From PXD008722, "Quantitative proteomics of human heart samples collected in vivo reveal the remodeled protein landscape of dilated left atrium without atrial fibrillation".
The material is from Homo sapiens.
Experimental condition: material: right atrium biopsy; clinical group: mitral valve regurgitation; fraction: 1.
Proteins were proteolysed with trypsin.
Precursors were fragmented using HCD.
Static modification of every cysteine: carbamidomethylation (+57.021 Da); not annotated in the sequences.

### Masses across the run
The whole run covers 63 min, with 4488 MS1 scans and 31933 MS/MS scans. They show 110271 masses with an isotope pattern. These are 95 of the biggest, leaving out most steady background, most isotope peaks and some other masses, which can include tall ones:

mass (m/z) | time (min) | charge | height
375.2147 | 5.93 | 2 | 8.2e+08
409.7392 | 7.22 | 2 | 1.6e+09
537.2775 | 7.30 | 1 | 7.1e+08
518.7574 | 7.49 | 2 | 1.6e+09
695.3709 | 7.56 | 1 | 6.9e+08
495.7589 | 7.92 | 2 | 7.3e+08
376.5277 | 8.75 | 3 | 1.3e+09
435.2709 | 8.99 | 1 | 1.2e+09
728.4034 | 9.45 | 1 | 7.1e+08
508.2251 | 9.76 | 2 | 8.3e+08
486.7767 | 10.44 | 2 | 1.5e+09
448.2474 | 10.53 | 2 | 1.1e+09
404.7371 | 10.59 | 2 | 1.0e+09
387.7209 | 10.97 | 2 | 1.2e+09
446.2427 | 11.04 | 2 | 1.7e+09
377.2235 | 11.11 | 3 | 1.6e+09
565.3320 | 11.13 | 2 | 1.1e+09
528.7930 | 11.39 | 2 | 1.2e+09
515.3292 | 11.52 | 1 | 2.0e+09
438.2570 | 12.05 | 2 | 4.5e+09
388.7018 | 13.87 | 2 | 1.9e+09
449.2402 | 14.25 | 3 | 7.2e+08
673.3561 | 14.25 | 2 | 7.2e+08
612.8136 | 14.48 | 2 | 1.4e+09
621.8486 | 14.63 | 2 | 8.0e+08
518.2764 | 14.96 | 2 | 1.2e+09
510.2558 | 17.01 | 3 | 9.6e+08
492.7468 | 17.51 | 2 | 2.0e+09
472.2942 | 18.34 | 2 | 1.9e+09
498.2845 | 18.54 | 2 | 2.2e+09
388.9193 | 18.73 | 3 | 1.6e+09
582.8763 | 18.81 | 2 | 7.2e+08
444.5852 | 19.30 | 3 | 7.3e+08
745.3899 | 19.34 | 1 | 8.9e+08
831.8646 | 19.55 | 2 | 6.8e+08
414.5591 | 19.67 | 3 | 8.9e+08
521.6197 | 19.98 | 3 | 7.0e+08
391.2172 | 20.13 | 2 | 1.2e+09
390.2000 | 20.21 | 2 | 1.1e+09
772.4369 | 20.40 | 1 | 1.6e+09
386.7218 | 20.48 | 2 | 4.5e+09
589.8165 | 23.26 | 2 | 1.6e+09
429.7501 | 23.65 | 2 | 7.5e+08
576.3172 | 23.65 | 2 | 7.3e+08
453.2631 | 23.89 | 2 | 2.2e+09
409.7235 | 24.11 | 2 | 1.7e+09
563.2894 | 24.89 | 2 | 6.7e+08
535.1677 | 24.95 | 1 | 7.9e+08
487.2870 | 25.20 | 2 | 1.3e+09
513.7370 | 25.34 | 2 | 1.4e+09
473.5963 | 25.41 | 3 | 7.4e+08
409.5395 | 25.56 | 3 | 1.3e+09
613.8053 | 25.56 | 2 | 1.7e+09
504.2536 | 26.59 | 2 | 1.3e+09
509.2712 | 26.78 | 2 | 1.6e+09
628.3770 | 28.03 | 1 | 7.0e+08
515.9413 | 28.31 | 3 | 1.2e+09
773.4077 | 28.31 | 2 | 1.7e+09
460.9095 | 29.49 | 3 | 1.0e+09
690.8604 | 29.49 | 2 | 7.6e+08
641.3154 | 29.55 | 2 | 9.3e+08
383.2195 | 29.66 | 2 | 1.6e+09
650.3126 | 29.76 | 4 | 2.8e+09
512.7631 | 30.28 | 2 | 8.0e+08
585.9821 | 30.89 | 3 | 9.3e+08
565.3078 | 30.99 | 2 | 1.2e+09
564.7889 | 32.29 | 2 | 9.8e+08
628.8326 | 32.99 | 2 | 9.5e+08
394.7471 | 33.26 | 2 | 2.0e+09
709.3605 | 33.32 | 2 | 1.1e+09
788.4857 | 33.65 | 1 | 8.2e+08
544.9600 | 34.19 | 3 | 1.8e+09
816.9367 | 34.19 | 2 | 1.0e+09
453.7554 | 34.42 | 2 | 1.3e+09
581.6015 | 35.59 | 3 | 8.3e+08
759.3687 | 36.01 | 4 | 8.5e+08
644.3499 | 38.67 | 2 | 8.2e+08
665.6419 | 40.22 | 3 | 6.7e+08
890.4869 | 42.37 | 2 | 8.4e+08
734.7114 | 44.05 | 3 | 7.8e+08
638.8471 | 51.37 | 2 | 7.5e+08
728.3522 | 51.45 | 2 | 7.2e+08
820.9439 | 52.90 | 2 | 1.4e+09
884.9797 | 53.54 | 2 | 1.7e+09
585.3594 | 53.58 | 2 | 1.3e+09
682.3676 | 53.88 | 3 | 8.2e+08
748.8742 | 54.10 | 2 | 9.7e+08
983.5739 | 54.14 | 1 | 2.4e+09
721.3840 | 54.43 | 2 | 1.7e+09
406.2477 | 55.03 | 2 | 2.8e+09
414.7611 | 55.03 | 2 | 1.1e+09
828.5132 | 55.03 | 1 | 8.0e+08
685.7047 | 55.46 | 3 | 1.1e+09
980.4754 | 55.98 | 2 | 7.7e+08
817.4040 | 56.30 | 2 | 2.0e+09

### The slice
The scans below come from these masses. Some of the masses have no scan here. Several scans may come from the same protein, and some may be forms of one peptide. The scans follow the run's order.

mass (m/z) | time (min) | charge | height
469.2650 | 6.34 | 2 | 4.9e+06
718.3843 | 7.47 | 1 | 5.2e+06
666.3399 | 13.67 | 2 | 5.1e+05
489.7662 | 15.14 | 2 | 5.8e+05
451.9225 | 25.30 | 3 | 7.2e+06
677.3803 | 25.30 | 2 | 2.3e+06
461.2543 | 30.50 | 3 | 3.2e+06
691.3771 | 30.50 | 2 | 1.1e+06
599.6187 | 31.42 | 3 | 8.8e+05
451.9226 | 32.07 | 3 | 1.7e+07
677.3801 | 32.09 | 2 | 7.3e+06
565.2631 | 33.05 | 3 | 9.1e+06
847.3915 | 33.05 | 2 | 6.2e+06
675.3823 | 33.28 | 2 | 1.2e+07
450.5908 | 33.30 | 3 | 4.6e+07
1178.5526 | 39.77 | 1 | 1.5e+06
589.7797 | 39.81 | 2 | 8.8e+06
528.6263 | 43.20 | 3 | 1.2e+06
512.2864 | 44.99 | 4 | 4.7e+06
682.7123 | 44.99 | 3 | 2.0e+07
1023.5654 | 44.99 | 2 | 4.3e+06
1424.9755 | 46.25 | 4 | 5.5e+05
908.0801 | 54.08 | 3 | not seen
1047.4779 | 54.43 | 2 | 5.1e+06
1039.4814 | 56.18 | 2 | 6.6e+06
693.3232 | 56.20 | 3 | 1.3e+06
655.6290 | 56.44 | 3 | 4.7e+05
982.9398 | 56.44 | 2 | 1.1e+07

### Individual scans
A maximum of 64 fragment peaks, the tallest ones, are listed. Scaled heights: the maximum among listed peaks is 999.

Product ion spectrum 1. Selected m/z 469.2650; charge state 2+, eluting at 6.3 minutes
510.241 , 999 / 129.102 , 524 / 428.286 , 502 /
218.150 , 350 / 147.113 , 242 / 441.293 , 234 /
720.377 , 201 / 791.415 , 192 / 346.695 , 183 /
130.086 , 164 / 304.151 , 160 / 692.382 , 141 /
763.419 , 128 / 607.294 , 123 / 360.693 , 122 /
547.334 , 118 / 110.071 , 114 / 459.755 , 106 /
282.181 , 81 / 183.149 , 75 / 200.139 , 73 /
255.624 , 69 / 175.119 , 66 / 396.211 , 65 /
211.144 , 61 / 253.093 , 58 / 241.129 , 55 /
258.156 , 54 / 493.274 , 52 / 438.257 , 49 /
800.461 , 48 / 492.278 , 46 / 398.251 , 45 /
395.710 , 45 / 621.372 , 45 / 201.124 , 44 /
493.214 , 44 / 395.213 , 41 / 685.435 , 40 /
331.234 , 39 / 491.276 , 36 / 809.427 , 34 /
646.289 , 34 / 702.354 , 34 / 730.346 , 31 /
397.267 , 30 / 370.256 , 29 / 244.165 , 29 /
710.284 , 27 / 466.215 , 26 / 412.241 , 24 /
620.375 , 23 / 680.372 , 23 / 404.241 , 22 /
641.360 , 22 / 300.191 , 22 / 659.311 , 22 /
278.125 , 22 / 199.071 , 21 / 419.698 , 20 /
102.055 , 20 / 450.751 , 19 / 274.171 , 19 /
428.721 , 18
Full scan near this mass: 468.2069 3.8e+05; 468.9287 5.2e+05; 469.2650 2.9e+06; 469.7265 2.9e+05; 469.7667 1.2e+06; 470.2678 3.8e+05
Explained peaks: 147.113 [y1]; 218.150 [y2]; 331.234 [y3]; 428.286 [y4]; 680.372 [y6]; 258.156 [b2]; 395.213 [b3]; 510.241 [b4]; 255.624 [b4++]; 607.294 [b5]; 304.151 [b5++]; 720.377 [b6]; 360.693 [b6++]; 791.415 [b7]; 396.211 [b7++]; 129.102 [y1-H2O]; 130.086 [y1-NH3]; 200.139 [y2-H2O]; 201.124 [y2-NH3]; 241.129 [b2-NH3]; 493.214 [b4-NH3]; 692.382 [a6]; 763.419 [a7]; 183.149 [internal PL-CO]; 211.144 [internal PL]; 253.093 [internal HD]; 282.181 [internal PLA]; 110.071 [H immonium]
Assignment: TRHDPLAK
ID confidence: 99%
Not ruled out: nothing close
From: Small ribosomal subunit protein mS26 (MRPS26, Q9BYN8)

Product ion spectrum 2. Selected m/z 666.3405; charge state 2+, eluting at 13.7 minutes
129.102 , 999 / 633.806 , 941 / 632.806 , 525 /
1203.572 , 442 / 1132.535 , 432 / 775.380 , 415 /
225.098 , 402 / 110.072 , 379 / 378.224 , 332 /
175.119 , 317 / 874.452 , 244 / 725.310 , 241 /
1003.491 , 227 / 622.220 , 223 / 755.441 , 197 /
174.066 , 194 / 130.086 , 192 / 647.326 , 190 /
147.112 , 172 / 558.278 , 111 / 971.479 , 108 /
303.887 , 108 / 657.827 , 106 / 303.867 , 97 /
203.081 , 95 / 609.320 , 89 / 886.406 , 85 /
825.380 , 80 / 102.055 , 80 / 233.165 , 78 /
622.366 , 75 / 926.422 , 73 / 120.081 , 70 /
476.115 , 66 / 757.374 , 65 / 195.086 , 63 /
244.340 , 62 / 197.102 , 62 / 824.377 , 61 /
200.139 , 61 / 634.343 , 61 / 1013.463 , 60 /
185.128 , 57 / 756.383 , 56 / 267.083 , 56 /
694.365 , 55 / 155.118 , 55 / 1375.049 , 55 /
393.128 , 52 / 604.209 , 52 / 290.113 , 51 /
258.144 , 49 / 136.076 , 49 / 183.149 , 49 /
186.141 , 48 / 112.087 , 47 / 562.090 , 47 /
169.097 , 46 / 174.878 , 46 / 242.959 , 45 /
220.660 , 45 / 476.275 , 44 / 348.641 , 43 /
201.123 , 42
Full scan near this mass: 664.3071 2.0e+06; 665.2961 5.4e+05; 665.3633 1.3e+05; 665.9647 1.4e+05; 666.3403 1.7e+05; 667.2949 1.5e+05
Explained peaks: 175.119 [y1]; 647.326 [y5]; 775.380 [y6]; 874.452 [y7]; 1003.491 [y8]; 1132.535 [y9]; 1203.572 [y10]; 200.139 [b2]; 756.383 [b7]; 558.278 [y4-H2O]; 657.827 [p-NH3++]; 102.055 [E immonium]; 112.087 [R-NH3 immonium]
Assignment: KAEEVQAW(+15.99)AQR
ID confidence: 70%
Not ruled out: nothing close
From: Small ribosomal subunit protein mS26 (MRPS26, Q9BYN8), if the peptide is right

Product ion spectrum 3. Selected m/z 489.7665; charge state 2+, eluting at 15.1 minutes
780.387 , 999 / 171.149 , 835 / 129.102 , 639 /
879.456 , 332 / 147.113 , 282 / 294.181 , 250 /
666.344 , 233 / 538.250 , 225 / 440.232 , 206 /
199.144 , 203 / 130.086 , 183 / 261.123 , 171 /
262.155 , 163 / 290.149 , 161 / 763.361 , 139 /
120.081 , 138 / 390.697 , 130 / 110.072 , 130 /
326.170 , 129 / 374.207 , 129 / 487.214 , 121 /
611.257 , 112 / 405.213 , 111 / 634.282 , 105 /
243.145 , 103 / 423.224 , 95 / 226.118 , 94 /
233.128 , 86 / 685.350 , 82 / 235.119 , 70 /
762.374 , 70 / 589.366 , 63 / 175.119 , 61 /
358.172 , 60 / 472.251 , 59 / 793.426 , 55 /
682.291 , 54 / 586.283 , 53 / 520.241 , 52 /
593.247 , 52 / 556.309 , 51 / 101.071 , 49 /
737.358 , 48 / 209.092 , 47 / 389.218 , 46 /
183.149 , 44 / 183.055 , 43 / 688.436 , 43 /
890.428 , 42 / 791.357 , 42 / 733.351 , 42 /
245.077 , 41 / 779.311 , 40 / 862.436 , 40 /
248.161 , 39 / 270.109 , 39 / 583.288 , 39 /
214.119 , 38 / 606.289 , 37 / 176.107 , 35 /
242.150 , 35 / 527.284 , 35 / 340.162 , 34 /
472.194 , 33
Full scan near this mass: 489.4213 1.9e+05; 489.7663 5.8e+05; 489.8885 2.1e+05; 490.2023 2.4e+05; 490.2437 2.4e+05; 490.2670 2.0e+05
Explained peaks: 147.113 [y1]; 294.181 [y2]; 423.224 [y3]; 538.250 [y4]; 666.344 [y5]; 780.387 [y6]; 390.697 [y6++]; 879.456 [y7]; 440.232 [y7++]; 199.144 [b2]; 556.309 [b5]; 685.350 [b6]; 129.102 [y1-H2O]; 130.086 [y1-NH3]; 405.213 [y3-H2O]; 520.241 [y4-H2O]; 762.374 [y6-H2O]; 763.361 [y6-NH3]; 862.436 [y7-NH3]; 171.149 [a2]; 214.119 [internal VN]; 243.145 [internal NK]; 245.077 [internal DE]; 358.172 [internal NKD]; 487.214 [internal NKDE]; 120.081 [F immonium]
Assignment: VVNKDEFK
ID confidence: 99%
Not ruled out: nothing close
From: Myosin regulatory light chain 2, atrial isoform (MYL7, Q01449)

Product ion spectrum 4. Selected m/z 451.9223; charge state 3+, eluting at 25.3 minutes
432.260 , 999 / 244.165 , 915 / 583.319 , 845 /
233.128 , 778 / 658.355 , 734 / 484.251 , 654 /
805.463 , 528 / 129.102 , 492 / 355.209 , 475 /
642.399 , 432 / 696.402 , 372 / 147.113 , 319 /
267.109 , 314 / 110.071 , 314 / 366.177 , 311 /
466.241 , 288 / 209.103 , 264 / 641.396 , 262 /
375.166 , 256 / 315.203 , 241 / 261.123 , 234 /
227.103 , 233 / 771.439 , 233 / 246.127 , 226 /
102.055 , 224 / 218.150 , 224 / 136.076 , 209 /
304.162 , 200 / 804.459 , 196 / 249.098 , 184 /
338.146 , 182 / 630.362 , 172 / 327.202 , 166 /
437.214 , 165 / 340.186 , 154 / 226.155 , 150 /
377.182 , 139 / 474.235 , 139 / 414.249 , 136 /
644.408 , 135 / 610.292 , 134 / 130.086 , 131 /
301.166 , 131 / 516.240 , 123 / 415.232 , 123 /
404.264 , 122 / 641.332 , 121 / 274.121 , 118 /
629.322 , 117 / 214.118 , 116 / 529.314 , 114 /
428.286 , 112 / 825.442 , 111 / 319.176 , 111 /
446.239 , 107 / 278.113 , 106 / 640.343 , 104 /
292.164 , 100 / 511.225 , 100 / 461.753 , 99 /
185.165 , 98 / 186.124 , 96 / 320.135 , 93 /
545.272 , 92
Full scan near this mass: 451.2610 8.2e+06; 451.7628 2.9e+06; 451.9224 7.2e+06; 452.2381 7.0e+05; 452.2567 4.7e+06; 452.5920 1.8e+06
Explained peaks: 147.113 [y1]; 218.150 [y2]; 355.209 [y3]; 484.251 [y4]; 583.319 [y5]; 292.164 [y5++]; 696.402 [y6]; 825.442 [y7]; 461.753 [y8++]; 319.176 [b2]; 432.260 [b3]; 529.314 [b4]; 658.355 [b5]; 771.439 [b6]; 129.102 [y1-H2O]; 130.086 [y1-NH3]; 466.241 [y4-H2O]; 301.166 [b2-H2O]; 414.249 [b3-H2O]; 415.232 [b3-NH3]; 640.343 [b5-H2O]; 641.332 [b5-NH3]; 404.264 [a3]; 630.362 [a5]; 209.103 [internal HA]; 227.103 [internal PE]; 249.098 [internal EH-H2O]; 267.109 [internal EH]; 304.162 [internal W(+3.99)L]; 320.135 [internal EHA-H2O]; 338.146 [internal EHA]; 340.186 [internal LPE]; 366.177 [internal VEH]; 437.214 [internal VEHA]; 102.055 [E immonium]; 110.071 [H immonium]
Assignment: KW(+3.99)LPELVEHAK
ID confidence: 90%
Not ruled out: nothing close
From: Methylmalonate-semialdehyde/malonate-semialdehyde dehydrogenase [acylating], mitochondrial (ALDH6A1, Q02252)

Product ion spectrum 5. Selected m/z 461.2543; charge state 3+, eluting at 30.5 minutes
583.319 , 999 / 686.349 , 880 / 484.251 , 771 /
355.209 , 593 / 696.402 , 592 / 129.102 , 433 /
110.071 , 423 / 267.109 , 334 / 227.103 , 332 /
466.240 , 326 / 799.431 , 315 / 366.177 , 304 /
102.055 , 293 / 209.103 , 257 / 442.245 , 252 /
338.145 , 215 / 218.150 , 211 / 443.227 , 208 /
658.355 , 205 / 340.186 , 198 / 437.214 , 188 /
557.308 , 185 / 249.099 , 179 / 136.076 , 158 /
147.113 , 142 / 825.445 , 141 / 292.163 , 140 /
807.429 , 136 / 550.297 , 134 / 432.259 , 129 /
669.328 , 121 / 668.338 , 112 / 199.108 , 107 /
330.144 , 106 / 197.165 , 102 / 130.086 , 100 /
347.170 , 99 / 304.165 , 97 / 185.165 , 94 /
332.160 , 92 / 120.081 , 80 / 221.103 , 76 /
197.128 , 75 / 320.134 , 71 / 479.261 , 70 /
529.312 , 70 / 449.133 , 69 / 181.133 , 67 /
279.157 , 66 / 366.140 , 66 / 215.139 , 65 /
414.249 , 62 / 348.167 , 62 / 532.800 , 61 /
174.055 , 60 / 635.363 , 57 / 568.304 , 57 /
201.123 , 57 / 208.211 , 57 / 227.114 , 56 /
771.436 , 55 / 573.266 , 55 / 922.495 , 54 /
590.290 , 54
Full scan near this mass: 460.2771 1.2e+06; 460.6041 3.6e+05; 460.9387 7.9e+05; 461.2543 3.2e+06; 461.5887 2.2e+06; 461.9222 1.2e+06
Against scan 4, the neutral mass is about 28.00 Da heavier. Shared peaks include scan 4's y1, y2, y3, y4, y5, y5++, y6 and y7. Shifted by that mass: scan 4's b2 to 347.170, b4 to 557.308, b5 to 686.349, b6 to 799.431.
Explained peaks: 147.113 [y1]; 218.150 [y2]; 355.209 [y3]; 484.251 [y4]; 583.319 [y5]; 292.163 [y5++]; 696.402 [y6]; 825.445 [y7]; 922.495 [y8]; 347.170 [b2]; 557.308 [b4]; 279.157 [b4++]; 686.349 [b5]; 799.431 [b6]; 129.102 [y1-H2O]; 130.086 [y1-NH3]; 201.123 [y2-NH3]; 466.240 [y4-H2O]; 807.429 [y7-H2O]; 330.144 [b2-NH3]; 442.245 [b3-H2O]; 443.227 [b3-NH3]; 668.338 [b5-H2O]; 669.328 [b5-NH3]; 432.259 [a3]; 529.312 [a4]; 658.355 [a5]; 771.436 [a6]; 199.108 [internal PE-CO]; 209.103 [internal HA]; 227.103 [internal PE]; 249.099 [internal EH-H2O]; 267.109 [internal EH]; 304.165 [internal W(+31.99)L-CO]; 320.134 [internal EHA-H2O]; 332.160 [internal W(+31.99)L]; 338.145 [internal EHA]; 340.186 [internal LPE]; 348.167 [internal VEH-H2O]; 366.177 [internal VEH]; 437.214 [internal VEHA]; 479.261 [internal LVEH]; 102.055 [E immonium]; 110.071 [H immonium]
Assignment: KW(+31.99)LPELVEHAK
ID confidence: 90%
Not ruled out: nothing close
From: Methylmalonate-semialdehyde/malonate-semialdehyde dehydrogenase [acylating], mitochondrial (ALDH6A1, Q02252)

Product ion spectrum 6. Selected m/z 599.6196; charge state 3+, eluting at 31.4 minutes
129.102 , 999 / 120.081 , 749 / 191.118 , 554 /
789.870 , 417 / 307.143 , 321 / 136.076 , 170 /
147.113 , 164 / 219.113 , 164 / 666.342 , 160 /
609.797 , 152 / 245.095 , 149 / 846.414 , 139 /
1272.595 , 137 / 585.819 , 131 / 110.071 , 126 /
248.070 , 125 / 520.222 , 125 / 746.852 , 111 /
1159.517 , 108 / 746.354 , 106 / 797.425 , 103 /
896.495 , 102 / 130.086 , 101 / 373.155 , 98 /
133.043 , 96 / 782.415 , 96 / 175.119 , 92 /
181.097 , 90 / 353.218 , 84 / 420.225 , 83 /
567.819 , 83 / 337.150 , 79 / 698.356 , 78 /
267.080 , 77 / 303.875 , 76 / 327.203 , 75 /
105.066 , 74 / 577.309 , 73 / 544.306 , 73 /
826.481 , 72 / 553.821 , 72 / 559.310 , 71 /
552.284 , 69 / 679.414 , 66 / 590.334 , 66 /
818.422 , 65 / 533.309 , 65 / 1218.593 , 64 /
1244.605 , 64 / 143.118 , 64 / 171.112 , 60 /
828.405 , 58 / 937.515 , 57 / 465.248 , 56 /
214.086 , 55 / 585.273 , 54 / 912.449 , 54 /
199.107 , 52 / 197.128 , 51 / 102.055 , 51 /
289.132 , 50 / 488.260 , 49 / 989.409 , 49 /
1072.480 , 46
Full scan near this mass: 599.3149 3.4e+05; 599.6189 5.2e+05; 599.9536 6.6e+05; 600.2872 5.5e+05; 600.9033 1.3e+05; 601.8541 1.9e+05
Explained peaks: 147.113 [y1]; 307.143 [y2]; 420.225 [y3]; 533.309 [y4]; 590.334 [y5]; 488.260 [y8++]; 552.284 [y9++]; 1218.593 [y10]; 609.797 [y10++]; 666.342 [y11++]; 746.354 [y12++]; 789.870 [y13++]; 219.113 [b2]; 129.102 [y1-H2O]; 130.086 [y1-NH3]; 289.132 [y2-H2O]; 191.118 [a2]; 120.081 [F immonium]; 133.043 [C(cam) immonium]; 746.852 [y12++ iso1]
Assignment: AFSCIDQNRDGIICK
ID confidence: 99%
Not ruled out: nothing close
From: Myosin regulatory light chain 2, atrial isoform (MYL7, Q01449)

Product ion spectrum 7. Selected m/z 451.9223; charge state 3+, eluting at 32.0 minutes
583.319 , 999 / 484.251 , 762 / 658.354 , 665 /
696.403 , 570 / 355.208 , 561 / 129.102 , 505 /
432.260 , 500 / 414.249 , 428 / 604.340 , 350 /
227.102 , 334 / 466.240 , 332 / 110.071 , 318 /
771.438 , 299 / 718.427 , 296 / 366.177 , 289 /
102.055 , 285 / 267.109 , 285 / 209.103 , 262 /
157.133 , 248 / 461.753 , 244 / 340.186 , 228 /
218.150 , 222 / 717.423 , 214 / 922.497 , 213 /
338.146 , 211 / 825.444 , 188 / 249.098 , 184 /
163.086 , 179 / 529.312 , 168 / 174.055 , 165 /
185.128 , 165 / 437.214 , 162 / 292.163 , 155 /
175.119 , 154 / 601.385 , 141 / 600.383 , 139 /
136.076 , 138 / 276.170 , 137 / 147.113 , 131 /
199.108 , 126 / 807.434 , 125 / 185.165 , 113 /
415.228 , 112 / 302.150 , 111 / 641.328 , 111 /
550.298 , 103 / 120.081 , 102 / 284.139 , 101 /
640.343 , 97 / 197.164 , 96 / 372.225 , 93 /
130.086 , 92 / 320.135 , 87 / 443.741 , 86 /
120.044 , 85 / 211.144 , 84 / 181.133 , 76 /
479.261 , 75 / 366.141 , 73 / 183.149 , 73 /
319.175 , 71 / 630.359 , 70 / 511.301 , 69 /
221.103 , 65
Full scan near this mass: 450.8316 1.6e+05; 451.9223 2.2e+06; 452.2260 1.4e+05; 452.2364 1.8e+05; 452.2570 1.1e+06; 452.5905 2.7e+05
The same precursor as scan 4, but 7 min later. Recurring here: that scan's y2, y3, y4, y5, y5++, y6, y7 and y8++.
Explained peaks: 147.113 [y1]; 218.150 [y2]; 355.208 [y3]; 484.251 [y4]; 583.319 [y5]; 292.163 [y5++]; 696.403 [y6]; 825.444 [y7]; 922.497 [y8]; 461.753 [y8++]; 319.175 [b2]; 432.260 [b3]; 529.312 [b4]; 658.354 [b5]; 771.438 [b6]; 129.102 [y1-H2O]; 130.086 [y1-NH3]; 466.240 [y4-H2O]; 807.434 [y7-H2O]; 302.150 [b2-NH3]; 414.249 [b3-H2O]; 511.301 [b4-H2O]; 640.343 [b5-H2O]; 641.328 [b5-NH3]; 630.359 [a5]; 183.149 [internal LP-CO]; 199.108 [internal PE-CO]; 209.103 [internal HA]; 211.144 [internal LP]; 227.102 [internal PE]; 249.098 [internal EH-H2O]; 267.109 [internal EH]; 320.135 [internal EHA-H2O]; 338.146 [internal EHA]; 340.186 [internal LPE]; 366.177 [internal VEH]; 437.214 [internal VEHA]; 479.261 [internal LVEH]; 102.055 [E immonium]; 110.071 [H immonium]
Assignment: KW(+3.99)LPELVEHAK
ID confidence: 90%
Not ruled out: nothing close
From: Methylmalonate-semialdehyde/malonate-semialdehyde dehydrogenase [acylating], mitochondrial (ALDH6A1, Q02252)

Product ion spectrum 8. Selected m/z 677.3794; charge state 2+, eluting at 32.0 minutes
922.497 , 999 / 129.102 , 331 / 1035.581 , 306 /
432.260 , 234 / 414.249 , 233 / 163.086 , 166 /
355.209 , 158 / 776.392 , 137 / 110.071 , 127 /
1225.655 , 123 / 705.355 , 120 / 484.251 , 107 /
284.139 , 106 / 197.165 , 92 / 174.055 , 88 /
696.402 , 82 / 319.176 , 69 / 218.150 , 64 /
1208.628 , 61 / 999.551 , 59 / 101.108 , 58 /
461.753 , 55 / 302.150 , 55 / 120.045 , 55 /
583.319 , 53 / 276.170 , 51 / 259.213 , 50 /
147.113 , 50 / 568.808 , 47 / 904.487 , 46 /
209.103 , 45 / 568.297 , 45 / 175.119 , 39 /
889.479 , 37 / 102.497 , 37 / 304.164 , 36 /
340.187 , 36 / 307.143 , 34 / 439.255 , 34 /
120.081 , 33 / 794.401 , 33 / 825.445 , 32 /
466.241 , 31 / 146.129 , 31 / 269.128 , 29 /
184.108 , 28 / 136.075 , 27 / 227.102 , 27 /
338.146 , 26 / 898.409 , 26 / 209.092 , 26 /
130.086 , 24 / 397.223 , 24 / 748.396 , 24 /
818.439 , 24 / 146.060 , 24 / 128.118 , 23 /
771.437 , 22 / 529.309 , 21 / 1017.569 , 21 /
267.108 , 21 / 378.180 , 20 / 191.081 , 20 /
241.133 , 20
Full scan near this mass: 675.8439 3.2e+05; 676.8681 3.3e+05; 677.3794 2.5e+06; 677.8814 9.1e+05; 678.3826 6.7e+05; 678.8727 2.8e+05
Same neutral mass as scan 4, in a different charge state, but 7 min later. Shared peaks include that scan's y1, y2, y3, y4, y5, y6, y7 and y8++.
Explained peaks: 147.113 [y1]; 218.150 [y2]; 355.209 [y3]; 484.251 [y4]; 583.319 [y5]; 696.402 [y6]; 825.445 [y7]; 922.497 [y8]; 461.753 [y8++]; 1035.581 [y9]; 1225.655 [y10]; 319.176 [b2]; 432.260 [b3]; 529.309 [b4]; 771.437 [b6]; 999.551 [b8]; 568.808 [b9++]; 129.102 [y1-H2O]; 130.086 [y1-NH3]; 466.241 [y4-H2O]; 904.487 [y8-H2O]; 1017.569 [y9-H2O]; 1208.628 [y10-NH3]; 302.150 [b2-NH3]; 414.249 [b3-H2O]; 101.108 [a1]; 209.092 [internal PE-H2O]; 209.103 [internal HA]; 227.102 [internal PE]; 267.108 [internal EH]; 276.170 [internal W(+3.99)L-CO]; 304.164 [internal W(+3.99)L]; 338.146 [internal EHA]; 340.187 [internal LPE]; 439.255 [internal PELV]; 568.297 [internal PELVE]; 705.355 [internal PELVEH]; 110.071 [H immonium]
Assignment: KW(+3.99)LPELVEHAK
ID confidence: 90%
Not ruled out: nothing close
From: Methylmalonate-semialdehyde/malonate-semialdehyde dehydrogenase [acylating], mitochondrial (ALDH6A1, Q02252)

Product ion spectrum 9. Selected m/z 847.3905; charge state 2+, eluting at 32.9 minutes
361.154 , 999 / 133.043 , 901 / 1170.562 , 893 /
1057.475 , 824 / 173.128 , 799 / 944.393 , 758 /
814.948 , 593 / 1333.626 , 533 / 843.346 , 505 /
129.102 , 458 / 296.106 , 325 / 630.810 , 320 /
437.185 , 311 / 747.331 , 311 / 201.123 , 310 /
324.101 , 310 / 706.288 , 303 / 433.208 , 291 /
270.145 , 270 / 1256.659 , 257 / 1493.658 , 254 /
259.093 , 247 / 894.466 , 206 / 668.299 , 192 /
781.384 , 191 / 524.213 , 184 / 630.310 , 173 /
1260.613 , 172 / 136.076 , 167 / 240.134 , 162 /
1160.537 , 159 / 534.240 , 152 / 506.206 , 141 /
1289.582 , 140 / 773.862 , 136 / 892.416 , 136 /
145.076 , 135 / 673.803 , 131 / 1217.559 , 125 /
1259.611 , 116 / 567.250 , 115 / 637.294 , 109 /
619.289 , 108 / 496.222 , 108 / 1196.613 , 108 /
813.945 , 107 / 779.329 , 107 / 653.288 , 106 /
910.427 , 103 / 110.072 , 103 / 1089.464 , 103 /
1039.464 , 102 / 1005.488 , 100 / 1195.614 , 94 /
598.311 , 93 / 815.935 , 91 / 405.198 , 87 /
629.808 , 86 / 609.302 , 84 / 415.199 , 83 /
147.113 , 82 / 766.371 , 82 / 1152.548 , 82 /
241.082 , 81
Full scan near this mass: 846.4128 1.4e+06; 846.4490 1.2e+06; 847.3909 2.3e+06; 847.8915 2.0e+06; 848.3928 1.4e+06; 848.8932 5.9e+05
Explained peaks: 405.198 [y3]; 534.240 [y4]; 706.288 [y6]; 843.346 [y7]; 944.393 [y8]; 1057.475 [y9]; 1170.562 [y10]; 1333.626 [y11]; 1493.658 [y12]; 747.331 [y12++]; 201.123 [b2]; 361.154 [b3]; 524.213 [b4]; 637.294 [b5]; 1160.537 [b10]; 1289.582 [b11]; 773.862 [b13++]; 259.093 [y2-H2O]; 1039.464 [y9-H2O]; 1152.548 [y10-H2O]; 506.206 [b4-H2O]; 619.289 [b5-H2O]; 173.128 [a2]; 496.222 [a4]; 609.302 [a5]; 296.106 [internal CY-CO]; 324.101 [internal CY]; 437.185 [internal LCY]; 110.072 [H immonium]; 133.043 [C(cam) immonium]; 136.076 [Y immonium]
Assignment: SLCYIITHGDEKEE
ID confidence: 99%
Not ruled out: nothing close
From: Myosin regulatory light chain 2, atrial isoform (MYL7, Q01449)

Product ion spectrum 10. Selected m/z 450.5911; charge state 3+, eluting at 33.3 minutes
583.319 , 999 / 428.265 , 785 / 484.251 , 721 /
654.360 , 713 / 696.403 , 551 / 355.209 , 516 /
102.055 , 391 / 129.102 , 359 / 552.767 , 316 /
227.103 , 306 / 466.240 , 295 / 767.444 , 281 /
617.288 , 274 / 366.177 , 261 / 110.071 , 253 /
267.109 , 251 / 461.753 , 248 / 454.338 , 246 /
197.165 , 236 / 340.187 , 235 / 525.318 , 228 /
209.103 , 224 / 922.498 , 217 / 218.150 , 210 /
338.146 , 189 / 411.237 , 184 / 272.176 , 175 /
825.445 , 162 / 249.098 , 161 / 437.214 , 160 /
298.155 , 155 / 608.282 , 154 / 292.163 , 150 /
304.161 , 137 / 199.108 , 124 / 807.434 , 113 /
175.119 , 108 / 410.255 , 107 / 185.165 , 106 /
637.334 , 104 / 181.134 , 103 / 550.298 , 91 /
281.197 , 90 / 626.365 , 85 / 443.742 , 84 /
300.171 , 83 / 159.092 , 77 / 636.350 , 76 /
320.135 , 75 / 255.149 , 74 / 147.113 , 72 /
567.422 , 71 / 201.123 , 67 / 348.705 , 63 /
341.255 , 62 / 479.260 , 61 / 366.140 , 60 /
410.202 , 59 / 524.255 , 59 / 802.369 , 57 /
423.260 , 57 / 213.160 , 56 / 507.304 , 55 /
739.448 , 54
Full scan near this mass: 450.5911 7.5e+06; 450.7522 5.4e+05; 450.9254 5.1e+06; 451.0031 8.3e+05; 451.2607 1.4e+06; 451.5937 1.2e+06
Against scan 8, this peptide measures about 3.99 Da lighter. The peaks in common include that scan's y2, y3, y4, y5, y6, y7, y8 and y8++. Moved by the same mass: scan 8's b3 to 428.265, b4 to 525.318, b6 to 767.444.
Explained peaks: 147.113 [y1]; 218.150 [y2]; 355.209 [y3]; 484.251 [y4]; 583.319 [y5]; 292.163 [y5++]; 696.403 [y6]; 348.705 [y6++]; 825.445 [y7]; 922.498 [y8]; 461.753 [y8++]; 428.265 [b3]; 525.318 [b4]; 654.360 [b5]; 767.444 [b6]; 129.102 [y1-H2O]; 201.123 [y2-NH3]; 466.240 [y4-H2O]; 807.434 [y7-H2O]; 298.155 [b2-NH3]; 410.255 [b3-H2O]; 411.237 [b3-NH3]; 507.304 [b4-H2O]; 636.350 [b5-H2O]; 637.334 [b5-NH3]; 626.365 [a5]; 739.448 [a6]; 185.165 [internal LV-CO]; 199.108 [internal PE-CO]; 209.103 [internal HA]; 213.160 [internal LV]; 227.103 [internal PE]; 249.098 [internal EH-H2O]; 267.109 [internal EH]; 272.176 [internal WL-CO]; 300.171 [internal WL]; 320.135 [internal EHA-H2O]; 338.146 [internal EHA]; 340.187 [internal LPE]; 366.177 [internal VEH]; 437.214 [internal VEHA]; 479.260 [internal LVEH]; 102.055 [E immonium]; 110.071 [H immonium]; 159.092 [W immonium]
Assignment: KWLPELVEHAK
ID confidence: 99%
Not ruled out: nothing close
From: Methylmalonate-semialdehyde/malonate-semialdehyde dehydrogenase [acylating], mitochondrial (ALDH6A1, Q02252)

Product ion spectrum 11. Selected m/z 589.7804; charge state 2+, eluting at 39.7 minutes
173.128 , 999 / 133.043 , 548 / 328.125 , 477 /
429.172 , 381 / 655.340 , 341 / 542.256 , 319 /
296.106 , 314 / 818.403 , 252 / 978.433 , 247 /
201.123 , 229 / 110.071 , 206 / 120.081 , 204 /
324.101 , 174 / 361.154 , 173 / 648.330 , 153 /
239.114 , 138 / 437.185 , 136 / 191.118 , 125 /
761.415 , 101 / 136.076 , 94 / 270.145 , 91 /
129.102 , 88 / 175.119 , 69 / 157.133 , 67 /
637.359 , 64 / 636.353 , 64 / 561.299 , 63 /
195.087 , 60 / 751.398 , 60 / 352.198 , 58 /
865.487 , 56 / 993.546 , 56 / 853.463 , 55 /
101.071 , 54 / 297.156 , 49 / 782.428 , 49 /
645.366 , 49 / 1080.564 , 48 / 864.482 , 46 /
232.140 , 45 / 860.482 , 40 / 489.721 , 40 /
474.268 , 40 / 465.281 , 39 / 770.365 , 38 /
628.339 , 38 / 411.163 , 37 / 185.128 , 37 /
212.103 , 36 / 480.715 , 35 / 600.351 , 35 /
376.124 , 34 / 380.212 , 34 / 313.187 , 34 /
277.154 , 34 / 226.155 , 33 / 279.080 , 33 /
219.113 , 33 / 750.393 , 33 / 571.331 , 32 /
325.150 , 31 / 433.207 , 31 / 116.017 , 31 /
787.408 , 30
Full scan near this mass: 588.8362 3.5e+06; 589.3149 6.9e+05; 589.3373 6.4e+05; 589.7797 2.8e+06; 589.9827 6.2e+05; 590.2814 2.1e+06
Relative to scan 9, this peptide measures about 515.22 Da lighter. Shared peaks include that scan's b2 and b3. Shifted by that mass: that scan's y7 to 328.125 (y3 here), y8 to 429.172 (y4 here), y9 to 542.256 (y5 here), y10 to 655.340 (y6 here), y11 to 818.403 (y7 here).
Explained peaks: 328.125 [y3]; 429.172 [y4]; 542.256 [y5]; 655.340 [y6]; 818.403 [y7]; 978.433 [y8]; 489.721 [y8++]; 201.123 [b2]; 361.154 [b3]; 411.163 [y4-H2O]; 480.715 [y8-H2O++]; 173.128 [a2]; 195.087 [internal HG]; 239.114 [internal TH]; 277.154 [internal YI]; 296.106 [internal CY-CO]; 324.101 [internal CY]; 352.198 [internal ITH]; 437.185 [internal LCY]; 465.281 [internal IITH]; 110.071 [H immonium]; 133.043 [C(cam) immonium]; 136.076 [Y immonium]
Assignment: SLCYIITHGD
ID confidence: 99%
Not ruled out: nothing close
From: Myosin regulatory light chain 2, atrial isoform (MYL7, Q01449)

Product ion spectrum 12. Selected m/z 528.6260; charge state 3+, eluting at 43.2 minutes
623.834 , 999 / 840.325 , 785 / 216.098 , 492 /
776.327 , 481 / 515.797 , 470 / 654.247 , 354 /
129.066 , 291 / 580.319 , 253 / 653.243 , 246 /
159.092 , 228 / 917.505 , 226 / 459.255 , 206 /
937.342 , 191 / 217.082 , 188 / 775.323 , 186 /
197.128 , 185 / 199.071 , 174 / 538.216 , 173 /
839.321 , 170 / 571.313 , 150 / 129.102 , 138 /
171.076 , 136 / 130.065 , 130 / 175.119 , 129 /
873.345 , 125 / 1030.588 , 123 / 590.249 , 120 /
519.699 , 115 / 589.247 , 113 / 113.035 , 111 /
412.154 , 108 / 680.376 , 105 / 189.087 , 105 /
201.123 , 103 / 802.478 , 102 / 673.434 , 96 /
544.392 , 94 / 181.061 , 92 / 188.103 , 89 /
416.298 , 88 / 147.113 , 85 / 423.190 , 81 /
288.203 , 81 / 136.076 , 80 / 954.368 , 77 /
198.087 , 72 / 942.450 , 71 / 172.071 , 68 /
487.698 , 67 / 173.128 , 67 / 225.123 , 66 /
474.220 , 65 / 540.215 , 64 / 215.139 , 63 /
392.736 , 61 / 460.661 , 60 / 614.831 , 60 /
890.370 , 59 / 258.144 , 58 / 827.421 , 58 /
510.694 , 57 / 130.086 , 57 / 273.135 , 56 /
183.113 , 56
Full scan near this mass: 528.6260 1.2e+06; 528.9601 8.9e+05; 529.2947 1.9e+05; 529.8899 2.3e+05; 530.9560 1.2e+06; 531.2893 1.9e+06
Explained peaks: 175.119 [y1]; 288.203 [y2]; 416.298 [y3]; 544.392 [y4]; 673.434 [y5]; 802.478 [y6]; 917.505 [y7]; 459.255 [y7++]; 1030.588 [y8]; 515.797 [y8++]; 580.319 [y9++]; 623.834 [y10++]; 680.376 [y11++]; 225.123 [b2]; 392.736 [y6-H2O++]; 571.313 [y9-H2O++]; 614.831 [y10-H2O++]; 197.128 [a2]
Assignment: (-17.03)-QLLSELDEEKKIR
ID confidence: 99%
Not ruled out: nothing close
From: SH3 domain-containing kinase-binding protein 1 (SH3KBP1, Q96B97)

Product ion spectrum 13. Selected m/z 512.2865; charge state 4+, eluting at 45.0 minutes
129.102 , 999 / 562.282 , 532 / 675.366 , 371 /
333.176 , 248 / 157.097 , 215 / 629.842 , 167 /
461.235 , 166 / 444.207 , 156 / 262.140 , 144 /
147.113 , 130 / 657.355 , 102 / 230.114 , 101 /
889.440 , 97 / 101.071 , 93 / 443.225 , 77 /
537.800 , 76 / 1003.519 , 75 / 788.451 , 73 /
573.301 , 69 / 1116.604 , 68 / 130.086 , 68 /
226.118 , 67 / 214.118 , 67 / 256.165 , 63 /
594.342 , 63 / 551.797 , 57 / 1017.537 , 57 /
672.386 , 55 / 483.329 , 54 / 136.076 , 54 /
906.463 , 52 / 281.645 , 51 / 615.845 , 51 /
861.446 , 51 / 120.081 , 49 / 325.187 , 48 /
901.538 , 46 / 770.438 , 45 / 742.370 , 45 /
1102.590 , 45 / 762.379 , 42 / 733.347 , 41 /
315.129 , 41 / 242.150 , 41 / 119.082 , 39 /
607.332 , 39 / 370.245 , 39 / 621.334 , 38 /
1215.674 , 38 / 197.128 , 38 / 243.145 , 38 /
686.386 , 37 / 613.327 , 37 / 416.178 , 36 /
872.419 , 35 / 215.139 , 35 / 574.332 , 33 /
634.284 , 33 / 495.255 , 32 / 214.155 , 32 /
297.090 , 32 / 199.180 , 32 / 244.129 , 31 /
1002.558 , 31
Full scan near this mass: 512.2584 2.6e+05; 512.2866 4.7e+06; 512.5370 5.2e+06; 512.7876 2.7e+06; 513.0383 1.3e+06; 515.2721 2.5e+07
Explained peaks: 147.113 [y1]; 262.140 [y2]; 333.176 [y3]; 461.235 [y4]; 562.282 [y5]; 281.645 [y5++]; 675.366 [y6]; 788.451 [y7]; 901.538 [y8]; 157.097 [b2]; 256.165 [b3]; 613.327 [b6]; 742.370 [b7]; 889.440 [b8]; 1017.537 [b9]; 573.301 [b10++]; 629.842 [b11++]; 686.386 [b12++]; 130.086 [y1-NH3]; 244.129 [y2-H2O]; 443.225 [y4-H2O]; 444.207 [y4-NH3]; 657.355 [y6-H2O]; 770.438 [y7-H2O]; 872.419 [b8-NH3]; 621.334 [b11-NH3++]; 129.102 [a2]; 861.446 [a8]; 197.128 [internal LT-H2O]; 214.118 [internal VN]; 214.155 [internal QL-CO]; 215.139 [internal LT]; 230.114 [internal TQ]; 242.150 [internal QL]; 243.145 [internal NK]; 315.129 [internal QAD]; 370.245 [internal KQL]; 416.178 [internal TQAD]; 483.329 [internal KQLL]; 101.071 [Q immonium]; 120.081 [F immonium]
Assignment: GVVNKDEFKQLLLTQADK
ID confidence: 99%
Not ruled out: nothing close
From: Myosin regulatory light chain 2, atrial isoform (MYL7, Q01449)

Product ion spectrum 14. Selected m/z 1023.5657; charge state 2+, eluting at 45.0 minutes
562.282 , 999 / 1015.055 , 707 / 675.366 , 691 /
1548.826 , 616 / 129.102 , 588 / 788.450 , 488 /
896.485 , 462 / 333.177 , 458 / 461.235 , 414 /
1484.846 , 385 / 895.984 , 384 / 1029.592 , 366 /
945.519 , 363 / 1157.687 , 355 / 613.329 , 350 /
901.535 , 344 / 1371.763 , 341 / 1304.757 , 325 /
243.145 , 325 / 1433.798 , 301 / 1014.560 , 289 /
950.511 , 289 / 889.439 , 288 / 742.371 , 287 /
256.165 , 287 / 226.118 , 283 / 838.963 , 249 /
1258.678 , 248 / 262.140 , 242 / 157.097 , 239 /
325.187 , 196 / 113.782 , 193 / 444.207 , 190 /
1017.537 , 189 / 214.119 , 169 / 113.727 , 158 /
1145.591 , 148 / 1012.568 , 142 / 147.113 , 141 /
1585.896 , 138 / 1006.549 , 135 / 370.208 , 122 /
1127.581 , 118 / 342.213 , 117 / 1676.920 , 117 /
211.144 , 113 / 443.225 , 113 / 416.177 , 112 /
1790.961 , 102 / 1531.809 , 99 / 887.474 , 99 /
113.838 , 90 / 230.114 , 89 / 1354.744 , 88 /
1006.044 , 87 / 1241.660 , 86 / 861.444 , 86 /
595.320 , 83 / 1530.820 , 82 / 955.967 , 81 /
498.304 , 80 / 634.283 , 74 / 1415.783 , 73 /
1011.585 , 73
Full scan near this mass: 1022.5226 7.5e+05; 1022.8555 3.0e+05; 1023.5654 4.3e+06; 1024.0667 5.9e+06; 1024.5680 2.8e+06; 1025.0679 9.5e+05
The same neutral mass as scan 13, at another charge and at about the same time. Recurring here: that scan's y1, y2, y3, y4, y5, y6, y7 and y8.
Explained peaks: 147.113 [y1]; 262.140 [y2]; 333.177 [y3]; 461.235 [y4]; 562.282 [y5]; 675.366 [y6]; 788.450 [y7]; 901.535 [y8]; 1029.592 [y9]; 1157.687 [y10]; 1304.757 [y11]; 1433.798 [y12]; 1548.826 [y13]; 1676.920 [y14]; 838.963 [y14++]; 1790.961 [y15]; 895.984 [y15++]; 945.519 [y16++]; 157.097 [b2]; 256.165 [b3]; 370.208 [b4]; 498.304 [b5]; 613.329 [b6]; 742.371 [b7]; 889.439 [b8]; 1017.537 [b9]; 1145.591 [b10]; 1258.678 [b11]; 1371.763 [b12]; 1484.846 [b13]; 1585.896 [b14]; 950.511 [b17++]; 443.225 [y4-H2O]; 444.207 [y4-NH3]; 1011.585 [y9-H2O]; 1012.568 [y9-NH3]; 1415.783 [y12-H2O]; 1530.820 [y13-H2O]; 1531.809 [y13-NH3]; 887.474 [y15-NH3++]; 595.320 [b6-H2O]; 1127.581 [b10-H2O]; 1241.660 [b11-NH3]; 1354.744 [b12-NH3]; 129.102 [a2]; 342.213 [a4]; 861.444 [a8]; 1014.560 [p-H2O++]; 1015.055 [p-NH3++]; 214.119 [internal VN]; 230.114 [internal TQ]; 243.145 [internal NK]; 416.177 [internal TQAD]; 896.485 [y15++ iso1]
Assignment: GVVNKDEFKQLLLTQADK
ID confidence: 99%
Not ruled out: nothing close
From: Myosin regulatory light chain 2, atrial isoform (MYL7, Q01449)

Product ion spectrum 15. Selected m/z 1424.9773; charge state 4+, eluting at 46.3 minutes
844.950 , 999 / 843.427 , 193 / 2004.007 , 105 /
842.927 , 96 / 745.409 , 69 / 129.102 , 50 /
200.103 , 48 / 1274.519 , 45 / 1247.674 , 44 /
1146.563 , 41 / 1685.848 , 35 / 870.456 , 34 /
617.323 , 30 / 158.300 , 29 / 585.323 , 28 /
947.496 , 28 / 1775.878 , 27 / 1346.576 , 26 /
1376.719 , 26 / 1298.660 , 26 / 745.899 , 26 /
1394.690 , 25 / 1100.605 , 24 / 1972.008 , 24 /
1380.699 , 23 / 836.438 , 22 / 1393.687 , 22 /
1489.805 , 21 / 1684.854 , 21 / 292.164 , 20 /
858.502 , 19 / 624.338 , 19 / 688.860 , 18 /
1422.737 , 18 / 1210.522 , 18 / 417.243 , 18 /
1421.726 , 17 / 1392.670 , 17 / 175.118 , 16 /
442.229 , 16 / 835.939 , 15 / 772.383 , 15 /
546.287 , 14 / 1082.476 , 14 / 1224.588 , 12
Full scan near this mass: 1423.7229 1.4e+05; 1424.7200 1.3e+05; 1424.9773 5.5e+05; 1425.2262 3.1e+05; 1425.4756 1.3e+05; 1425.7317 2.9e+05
Explained peaks: -
Assignment: no reliable match

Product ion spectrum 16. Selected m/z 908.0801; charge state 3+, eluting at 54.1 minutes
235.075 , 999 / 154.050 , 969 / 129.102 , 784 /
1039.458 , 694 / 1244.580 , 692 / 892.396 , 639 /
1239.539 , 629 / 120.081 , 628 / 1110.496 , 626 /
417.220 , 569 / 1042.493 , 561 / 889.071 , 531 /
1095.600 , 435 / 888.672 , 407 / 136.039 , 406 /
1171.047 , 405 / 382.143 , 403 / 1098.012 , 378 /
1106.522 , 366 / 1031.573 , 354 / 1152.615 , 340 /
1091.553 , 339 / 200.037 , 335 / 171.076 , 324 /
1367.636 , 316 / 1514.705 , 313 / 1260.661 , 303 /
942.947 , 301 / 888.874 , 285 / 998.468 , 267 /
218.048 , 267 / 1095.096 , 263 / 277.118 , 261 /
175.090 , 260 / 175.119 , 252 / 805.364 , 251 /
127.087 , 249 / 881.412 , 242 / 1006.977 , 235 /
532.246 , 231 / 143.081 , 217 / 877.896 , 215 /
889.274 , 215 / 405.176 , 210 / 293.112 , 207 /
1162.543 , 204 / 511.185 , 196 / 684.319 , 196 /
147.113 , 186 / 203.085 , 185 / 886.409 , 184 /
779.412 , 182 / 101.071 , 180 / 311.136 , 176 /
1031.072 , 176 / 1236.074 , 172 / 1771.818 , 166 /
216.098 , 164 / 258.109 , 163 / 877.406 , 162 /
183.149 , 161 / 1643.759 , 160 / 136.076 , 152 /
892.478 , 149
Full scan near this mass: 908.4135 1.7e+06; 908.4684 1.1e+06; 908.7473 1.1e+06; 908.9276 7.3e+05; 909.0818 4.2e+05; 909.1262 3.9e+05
Explained peaks: 175.119 [y1]; 417.220 [y3]; 532.246 [y4]; 805.364 [y6]; 892.396 [y7]; 1039.458 [y8]; 1110.496 [y9]; 1239.539 [y10]; 1367.636 [y11]; 684.319 [y11++]; 1514.705 [y12]; 1643.759 [y13]; 1771.818 [y14]; 886.409 [y14++]; 942.947 [y15++]; 1006.977 [y16++]; 1042.493 [y17++]; 1106.522 [y18++]; 1171.047 [y19++]; 1244.580 [y20++]; 235.075 [b2]; 382.143 [b3]; 511.185 [b4]; 877.406 [y14-H2O++]; 877.896 [y14-NH3++]; 998.468 [y16-NH3++]; 1098.012 [y18-NH3++]; 1162.543 [y19-NH3++]; 1236.074 [y20-NH3++]; 171.076 [b2-CH4SO]; 258.109 [internal EQ]; 277.118 [internal FE]; 405.176 [internal FEQ]; 101.071 [Q immonium]; 120.081 [F immonium]
Assignment: SM(+15.99)FEQAQIQEFKEAFSCIDQNR
ID confidence: 99%
Not ruled out: nothing close
From: Myosin regulatory light chain 2, atrial isoform (MYL7, Q01449)

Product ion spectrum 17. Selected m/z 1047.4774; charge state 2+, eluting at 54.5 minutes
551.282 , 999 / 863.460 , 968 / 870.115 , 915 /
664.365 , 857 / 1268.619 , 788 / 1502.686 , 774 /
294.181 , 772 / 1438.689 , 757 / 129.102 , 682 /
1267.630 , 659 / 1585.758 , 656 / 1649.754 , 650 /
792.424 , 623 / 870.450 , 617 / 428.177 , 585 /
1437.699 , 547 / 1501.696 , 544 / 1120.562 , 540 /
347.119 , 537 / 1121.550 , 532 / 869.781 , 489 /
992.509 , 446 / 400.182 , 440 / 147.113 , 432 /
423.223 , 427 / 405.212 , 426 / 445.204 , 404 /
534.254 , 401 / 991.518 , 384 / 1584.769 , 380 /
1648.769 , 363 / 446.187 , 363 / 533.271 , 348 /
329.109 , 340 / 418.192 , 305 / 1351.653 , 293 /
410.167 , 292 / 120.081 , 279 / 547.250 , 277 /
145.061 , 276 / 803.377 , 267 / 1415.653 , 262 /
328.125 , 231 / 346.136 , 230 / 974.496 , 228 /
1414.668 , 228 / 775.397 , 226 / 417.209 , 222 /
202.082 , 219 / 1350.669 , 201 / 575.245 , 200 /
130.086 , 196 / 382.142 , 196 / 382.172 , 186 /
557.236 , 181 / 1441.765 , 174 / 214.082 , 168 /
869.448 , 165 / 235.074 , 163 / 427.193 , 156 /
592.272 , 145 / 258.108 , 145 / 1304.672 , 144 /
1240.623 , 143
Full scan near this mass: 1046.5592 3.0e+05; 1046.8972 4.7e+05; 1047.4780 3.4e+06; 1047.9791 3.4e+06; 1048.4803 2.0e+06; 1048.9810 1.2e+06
Explained peaks: 147.113 [y1]; 294.181 [y2]; 423.223 [y3]; 551.282 [y4]; 664.365 [y5]; 792.424 [y6]; 863.460 [y7]; 992.509 [y8]; 1121.550 [y9]; 1268.619 [y10]; 1415.653 [y11]; 1502.686 [y12]; 1649.754 [y13]; 145.061 [b2]; 346.136 [b4]; 445.204 [b5]; 592.272 [b6]; 129.102 [y1-H2O]; 130.086 [y1-NH3]; 405.212 [y3-H2O]; 533.271 [y4-H2O]; 534.254 [y4-NH3]; 775.397 [y6-NH3]; 974.496 [y8-H2O]; 1351.653 [y11-CH4SO]; 1438.689 [y12-CH4SO]; 1585.758 [y13-CH4SO]; 214.082 [b3-H2O]; 328.125 [b4-H2O]; 329.109 [b4-NH3]; 427.193 [b5-H2O]; 428.177 [b5-NH3]; 575.245 [b6-NH3]; 417.209 [a5]; 202.082 [internal SN]; 235.074 [internal SM(+15.99)]; 258.108 [internal QE]; 382.142 [internal FSM(+15.99)]; 120.081 [F immonium]
Assignment: GSSNVFSM(+15.99)FEQ(+0.98)AQIQEFK
ID confidence: 50%
Not ruled out: GSSNVFSM(+15.99)FEQAQIQEFK selected as M+1 [5%]
From: Myosin regulatory light chain 2, atrial isoform (MYL7, Q01449), if the peptide is right

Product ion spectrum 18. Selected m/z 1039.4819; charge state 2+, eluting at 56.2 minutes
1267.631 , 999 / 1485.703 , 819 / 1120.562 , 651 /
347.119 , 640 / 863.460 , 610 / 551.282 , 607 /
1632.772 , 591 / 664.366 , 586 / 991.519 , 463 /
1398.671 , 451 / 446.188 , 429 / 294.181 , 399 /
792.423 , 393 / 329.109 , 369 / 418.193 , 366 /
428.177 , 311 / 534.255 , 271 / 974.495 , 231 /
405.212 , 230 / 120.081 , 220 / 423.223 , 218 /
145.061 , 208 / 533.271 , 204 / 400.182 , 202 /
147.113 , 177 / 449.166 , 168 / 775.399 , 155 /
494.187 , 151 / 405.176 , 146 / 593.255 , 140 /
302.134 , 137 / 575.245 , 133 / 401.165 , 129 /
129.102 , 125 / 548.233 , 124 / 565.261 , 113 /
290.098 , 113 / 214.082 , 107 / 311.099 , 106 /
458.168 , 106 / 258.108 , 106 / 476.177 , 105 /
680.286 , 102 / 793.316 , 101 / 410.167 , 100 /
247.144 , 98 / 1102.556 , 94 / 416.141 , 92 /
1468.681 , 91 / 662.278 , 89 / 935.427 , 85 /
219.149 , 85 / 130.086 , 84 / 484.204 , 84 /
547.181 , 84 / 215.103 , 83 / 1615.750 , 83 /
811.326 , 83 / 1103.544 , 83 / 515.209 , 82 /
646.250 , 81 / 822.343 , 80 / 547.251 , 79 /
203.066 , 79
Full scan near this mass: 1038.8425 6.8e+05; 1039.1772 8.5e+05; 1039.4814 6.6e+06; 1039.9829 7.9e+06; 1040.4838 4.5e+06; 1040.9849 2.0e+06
Explained peaks: 147.113 [y1]; 294.181 [y2]; 423.223 [y3]; 551.282 [y4]; 664.366 [y5]; 792.423 [y6]; 863.460 [y7]; 991.519 [y8]; 1120.562 [y9]; 1267.631 [y10]; 1398.671 [y11]; 1485.703 [y12]; 1632.772 [y13]; 145.061 [b2]; 347.119 [b4]; 446.188 [b5]; 593.255 [b6]; 680.286 [b7]; 811.326 [b8]; 129.102 [y1-H2O]; 130.086 [y1-NH3]; 405.212 [y3-H2O]; 533.271 [y4-H2O]; 534.255 [y4-NH3]; 775.399 [y6-NH3]; 974.495 [y8-NH3]; 1102.556 [y9-H2O]; 1103.544 [y9-NH3]; 1468.681 [y12-NH3]; 1615.750 [y13-NH3]; 214.082 [b3-H2O]; 329.109 [b4-H2O]; 428.177 [b5-H2O]; 575.245 [b6-H2O]; 662.278 [b7-H2O]; 793.316 [b8-H2O]; 418.193 [a5]; 565.261 [a6]; 203.066 [internal SN(+0.98)]; 215.103 [internal N(+0.98)V]; 219.149 [internal VF-CO]; 247.144 [internal VF]; 258.108 [internal EQ]; 290.098 [internal SSN(+0.98)]; 302.134 [internal SN(+0.98)V]; 405.176 [internal FEQ]; 120.081 [F immonium]
Assignment: GSSN(+0.98)VFSMFEQAQIQEFK
ID confidence: 99%
Not ruled out: nothing close
From: Myosin regulatory light chain 2, atrial isoform (MYL7, Q01449)

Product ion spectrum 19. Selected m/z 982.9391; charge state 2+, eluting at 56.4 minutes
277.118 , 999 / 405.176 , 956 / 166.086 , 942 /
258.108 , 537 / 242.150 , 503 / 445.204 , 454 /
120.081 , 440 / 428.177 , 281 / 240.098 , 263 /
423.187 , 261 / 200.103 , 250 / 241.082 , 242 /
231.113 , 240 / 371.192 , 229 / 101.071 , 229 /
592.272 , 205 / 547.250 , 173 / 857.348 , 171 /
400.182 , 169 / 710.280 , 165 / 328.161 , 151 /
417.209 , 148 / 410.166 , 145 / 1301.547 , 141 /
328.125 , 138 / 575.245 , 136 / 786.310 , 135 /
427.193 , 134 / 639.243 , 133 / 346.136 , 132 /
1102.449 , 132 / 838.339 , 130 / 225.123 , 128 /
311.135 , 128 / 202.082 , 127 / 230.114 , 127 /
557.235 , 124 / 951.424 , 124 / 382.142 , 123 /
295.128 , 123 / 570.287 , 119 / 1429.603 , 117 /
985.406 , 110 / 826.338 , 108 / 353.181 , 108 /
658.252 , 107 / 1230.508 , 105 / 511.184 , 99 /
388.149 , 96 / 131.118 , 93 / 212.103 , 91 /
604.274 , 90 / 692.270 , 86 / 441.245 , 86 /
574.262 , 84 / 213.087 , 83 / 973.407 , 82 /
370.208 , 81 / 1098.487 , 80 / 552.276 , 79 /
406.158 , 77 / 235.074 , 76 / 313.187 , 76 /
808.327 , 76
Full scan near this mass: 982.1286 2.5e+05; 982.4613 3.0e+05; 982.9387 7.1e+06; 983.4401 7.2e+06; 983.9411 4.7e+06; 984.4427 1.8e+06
Explained peaks: 166.086 [y1]; 295.128 [y2]; 423.187 [y3]; 346.136 [b4]; 445.204 [b5]; 592.272 [b6]; 826.338 [b8]; 973.407 [b9]; 1102.449 [b10]; 1230.508 [b11]; 1301.547 [b12]; 1429.603 [b13]; 277.118 [y2-H2O]; 405.176 [y3-H2O]; 406.158 [y3-NH3]; 328.125 [b4-H2O]; 427.193 [b5-H2O]; 428.177 [b5-NH3]; 574.262 [b6-H2O]; 575.245 [b6-NH3]; 808.327 [b8-H2O]; 417.209 [a5]; 200.103 [internal QA]; 202.082 [internal SN]; 230.114 [internal EQ-CO]; 235.074 [internal SM(+15.99)]; 240.098 [internal EQ-H2O]; 242.150 [internal QI]; 258.108 [internal EQ]; 313.187 [internal AQI]; 328.161 [internal QAQ]; 353.181 [internal IQE-H2O]; 370.208 [internal QIQ]; 371.192 [internal IQE]; 382.142 [internal FSM(+15.99)]; 441.245 [internal QAQI]; 511.184 [internal SM(+15.99)FE]; 101.071 [Q immonium]; 120.081 [F immonium]
Assignment: GSSNVFSM(+15.99)FEQAQIQEF
ID confidence: 99%
Not ruled out: nothing close
From: Myosin regulatory light chain 2, atrial isoform (MYL7, Q01449)

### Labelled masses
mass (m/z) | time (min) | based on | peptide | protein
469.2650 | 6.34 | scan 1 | TRHDPLAK | MRPS26
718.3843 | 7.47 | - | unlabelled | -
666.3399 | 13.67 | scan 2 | KAEEVQAW(+15.99)AQR (uncertain) | MRPS26, if the peptide is right
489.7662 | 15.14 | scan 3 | VVNKDEFK | MYL7
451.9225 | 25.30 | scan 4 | KW(+3.99)LPELVEHAK | ALDH6A1
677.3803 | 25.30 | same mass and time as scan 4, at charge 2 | KW(+3.99)LPELVEHAK | ALDH6A1
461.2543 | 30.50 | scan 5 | KW(+31.99)LPELVEHAK | ALDH6A1
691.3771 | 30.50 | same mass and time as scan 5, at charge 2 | KW(+31.99)LPELVEHAK | ALDH6A1
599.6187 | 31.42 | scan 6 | AFSCIDQNRDGIICK | MYL7
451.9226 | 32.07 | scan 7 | KW(+3.99)LPELVEHAK | ALDH6A1
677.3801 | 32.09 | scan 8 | KW(+3.99)LPELVEHAK | ALDH6A1
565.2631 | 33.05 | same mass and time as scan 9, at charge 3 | SLCYIITHGDEKEE | MYL7
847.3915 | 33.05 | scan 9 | SLCYIITHGDEKEE | MYL7
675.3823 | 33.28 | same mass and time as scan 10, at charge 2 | KWLPELVEHAK | ALDH6A1
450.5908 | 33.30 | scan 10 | KWLPELVEHAK | ALDH6A1
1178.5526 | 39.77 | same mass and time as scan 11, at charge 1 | SLCYIITHGD | MYL7
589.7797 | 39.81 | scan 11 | SLCYIITHGD | MYL7
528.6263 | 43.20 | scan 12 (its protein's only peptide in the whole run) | (-17.03)-QLLSELDEEKKIR | SH3KBP1 (rests on one peptide)
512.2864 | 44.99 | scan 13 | GVVNKDEFKQLLLTQADK | MYL7
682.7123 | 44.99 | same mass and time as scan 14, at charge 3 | GVVNKDEFKQLLLTQADK | MYL7
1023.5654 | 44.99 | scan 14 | GVVNKDEFKQLLLTQADK | MYL7
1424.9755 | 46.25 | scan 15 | unlabelled | -
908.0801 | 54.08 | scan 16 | SM(+15.99)FEQAQIQEFKEAFSCIDQNR | MYL7
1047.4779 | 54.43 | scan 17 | GSSNVFSM(+15.99)FEQ(+0.98)AQIQEFK (only a guess) | MYL7, if the peptide is right
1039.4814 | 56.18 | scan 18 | GSSN(+0.98)VFSMFEQAQIQEFK | MYL7
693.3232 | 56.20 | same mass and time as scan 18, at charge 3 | GSSN(+0.98)VFSMFEQAQIQEFK | MYL7
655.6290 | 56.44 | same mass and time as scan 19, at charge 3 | GSSNVFSM(+15.99)FEQAQIQEF | MYL7
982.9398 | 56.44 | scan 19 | GSSNVFSM(+15.99)FEQAQIQEF | MYL7

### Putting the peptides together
- Scans 3, 6, 9, 11, 13, 14, 16, 18 and 19: 8 peptides of Myosin regulatory light chain 2, atrial isoform (MYL7, Q01449). These scans cover residues 21-54, 120-137 and 162-175 of its 175 residues. Scan 17 may belong here too.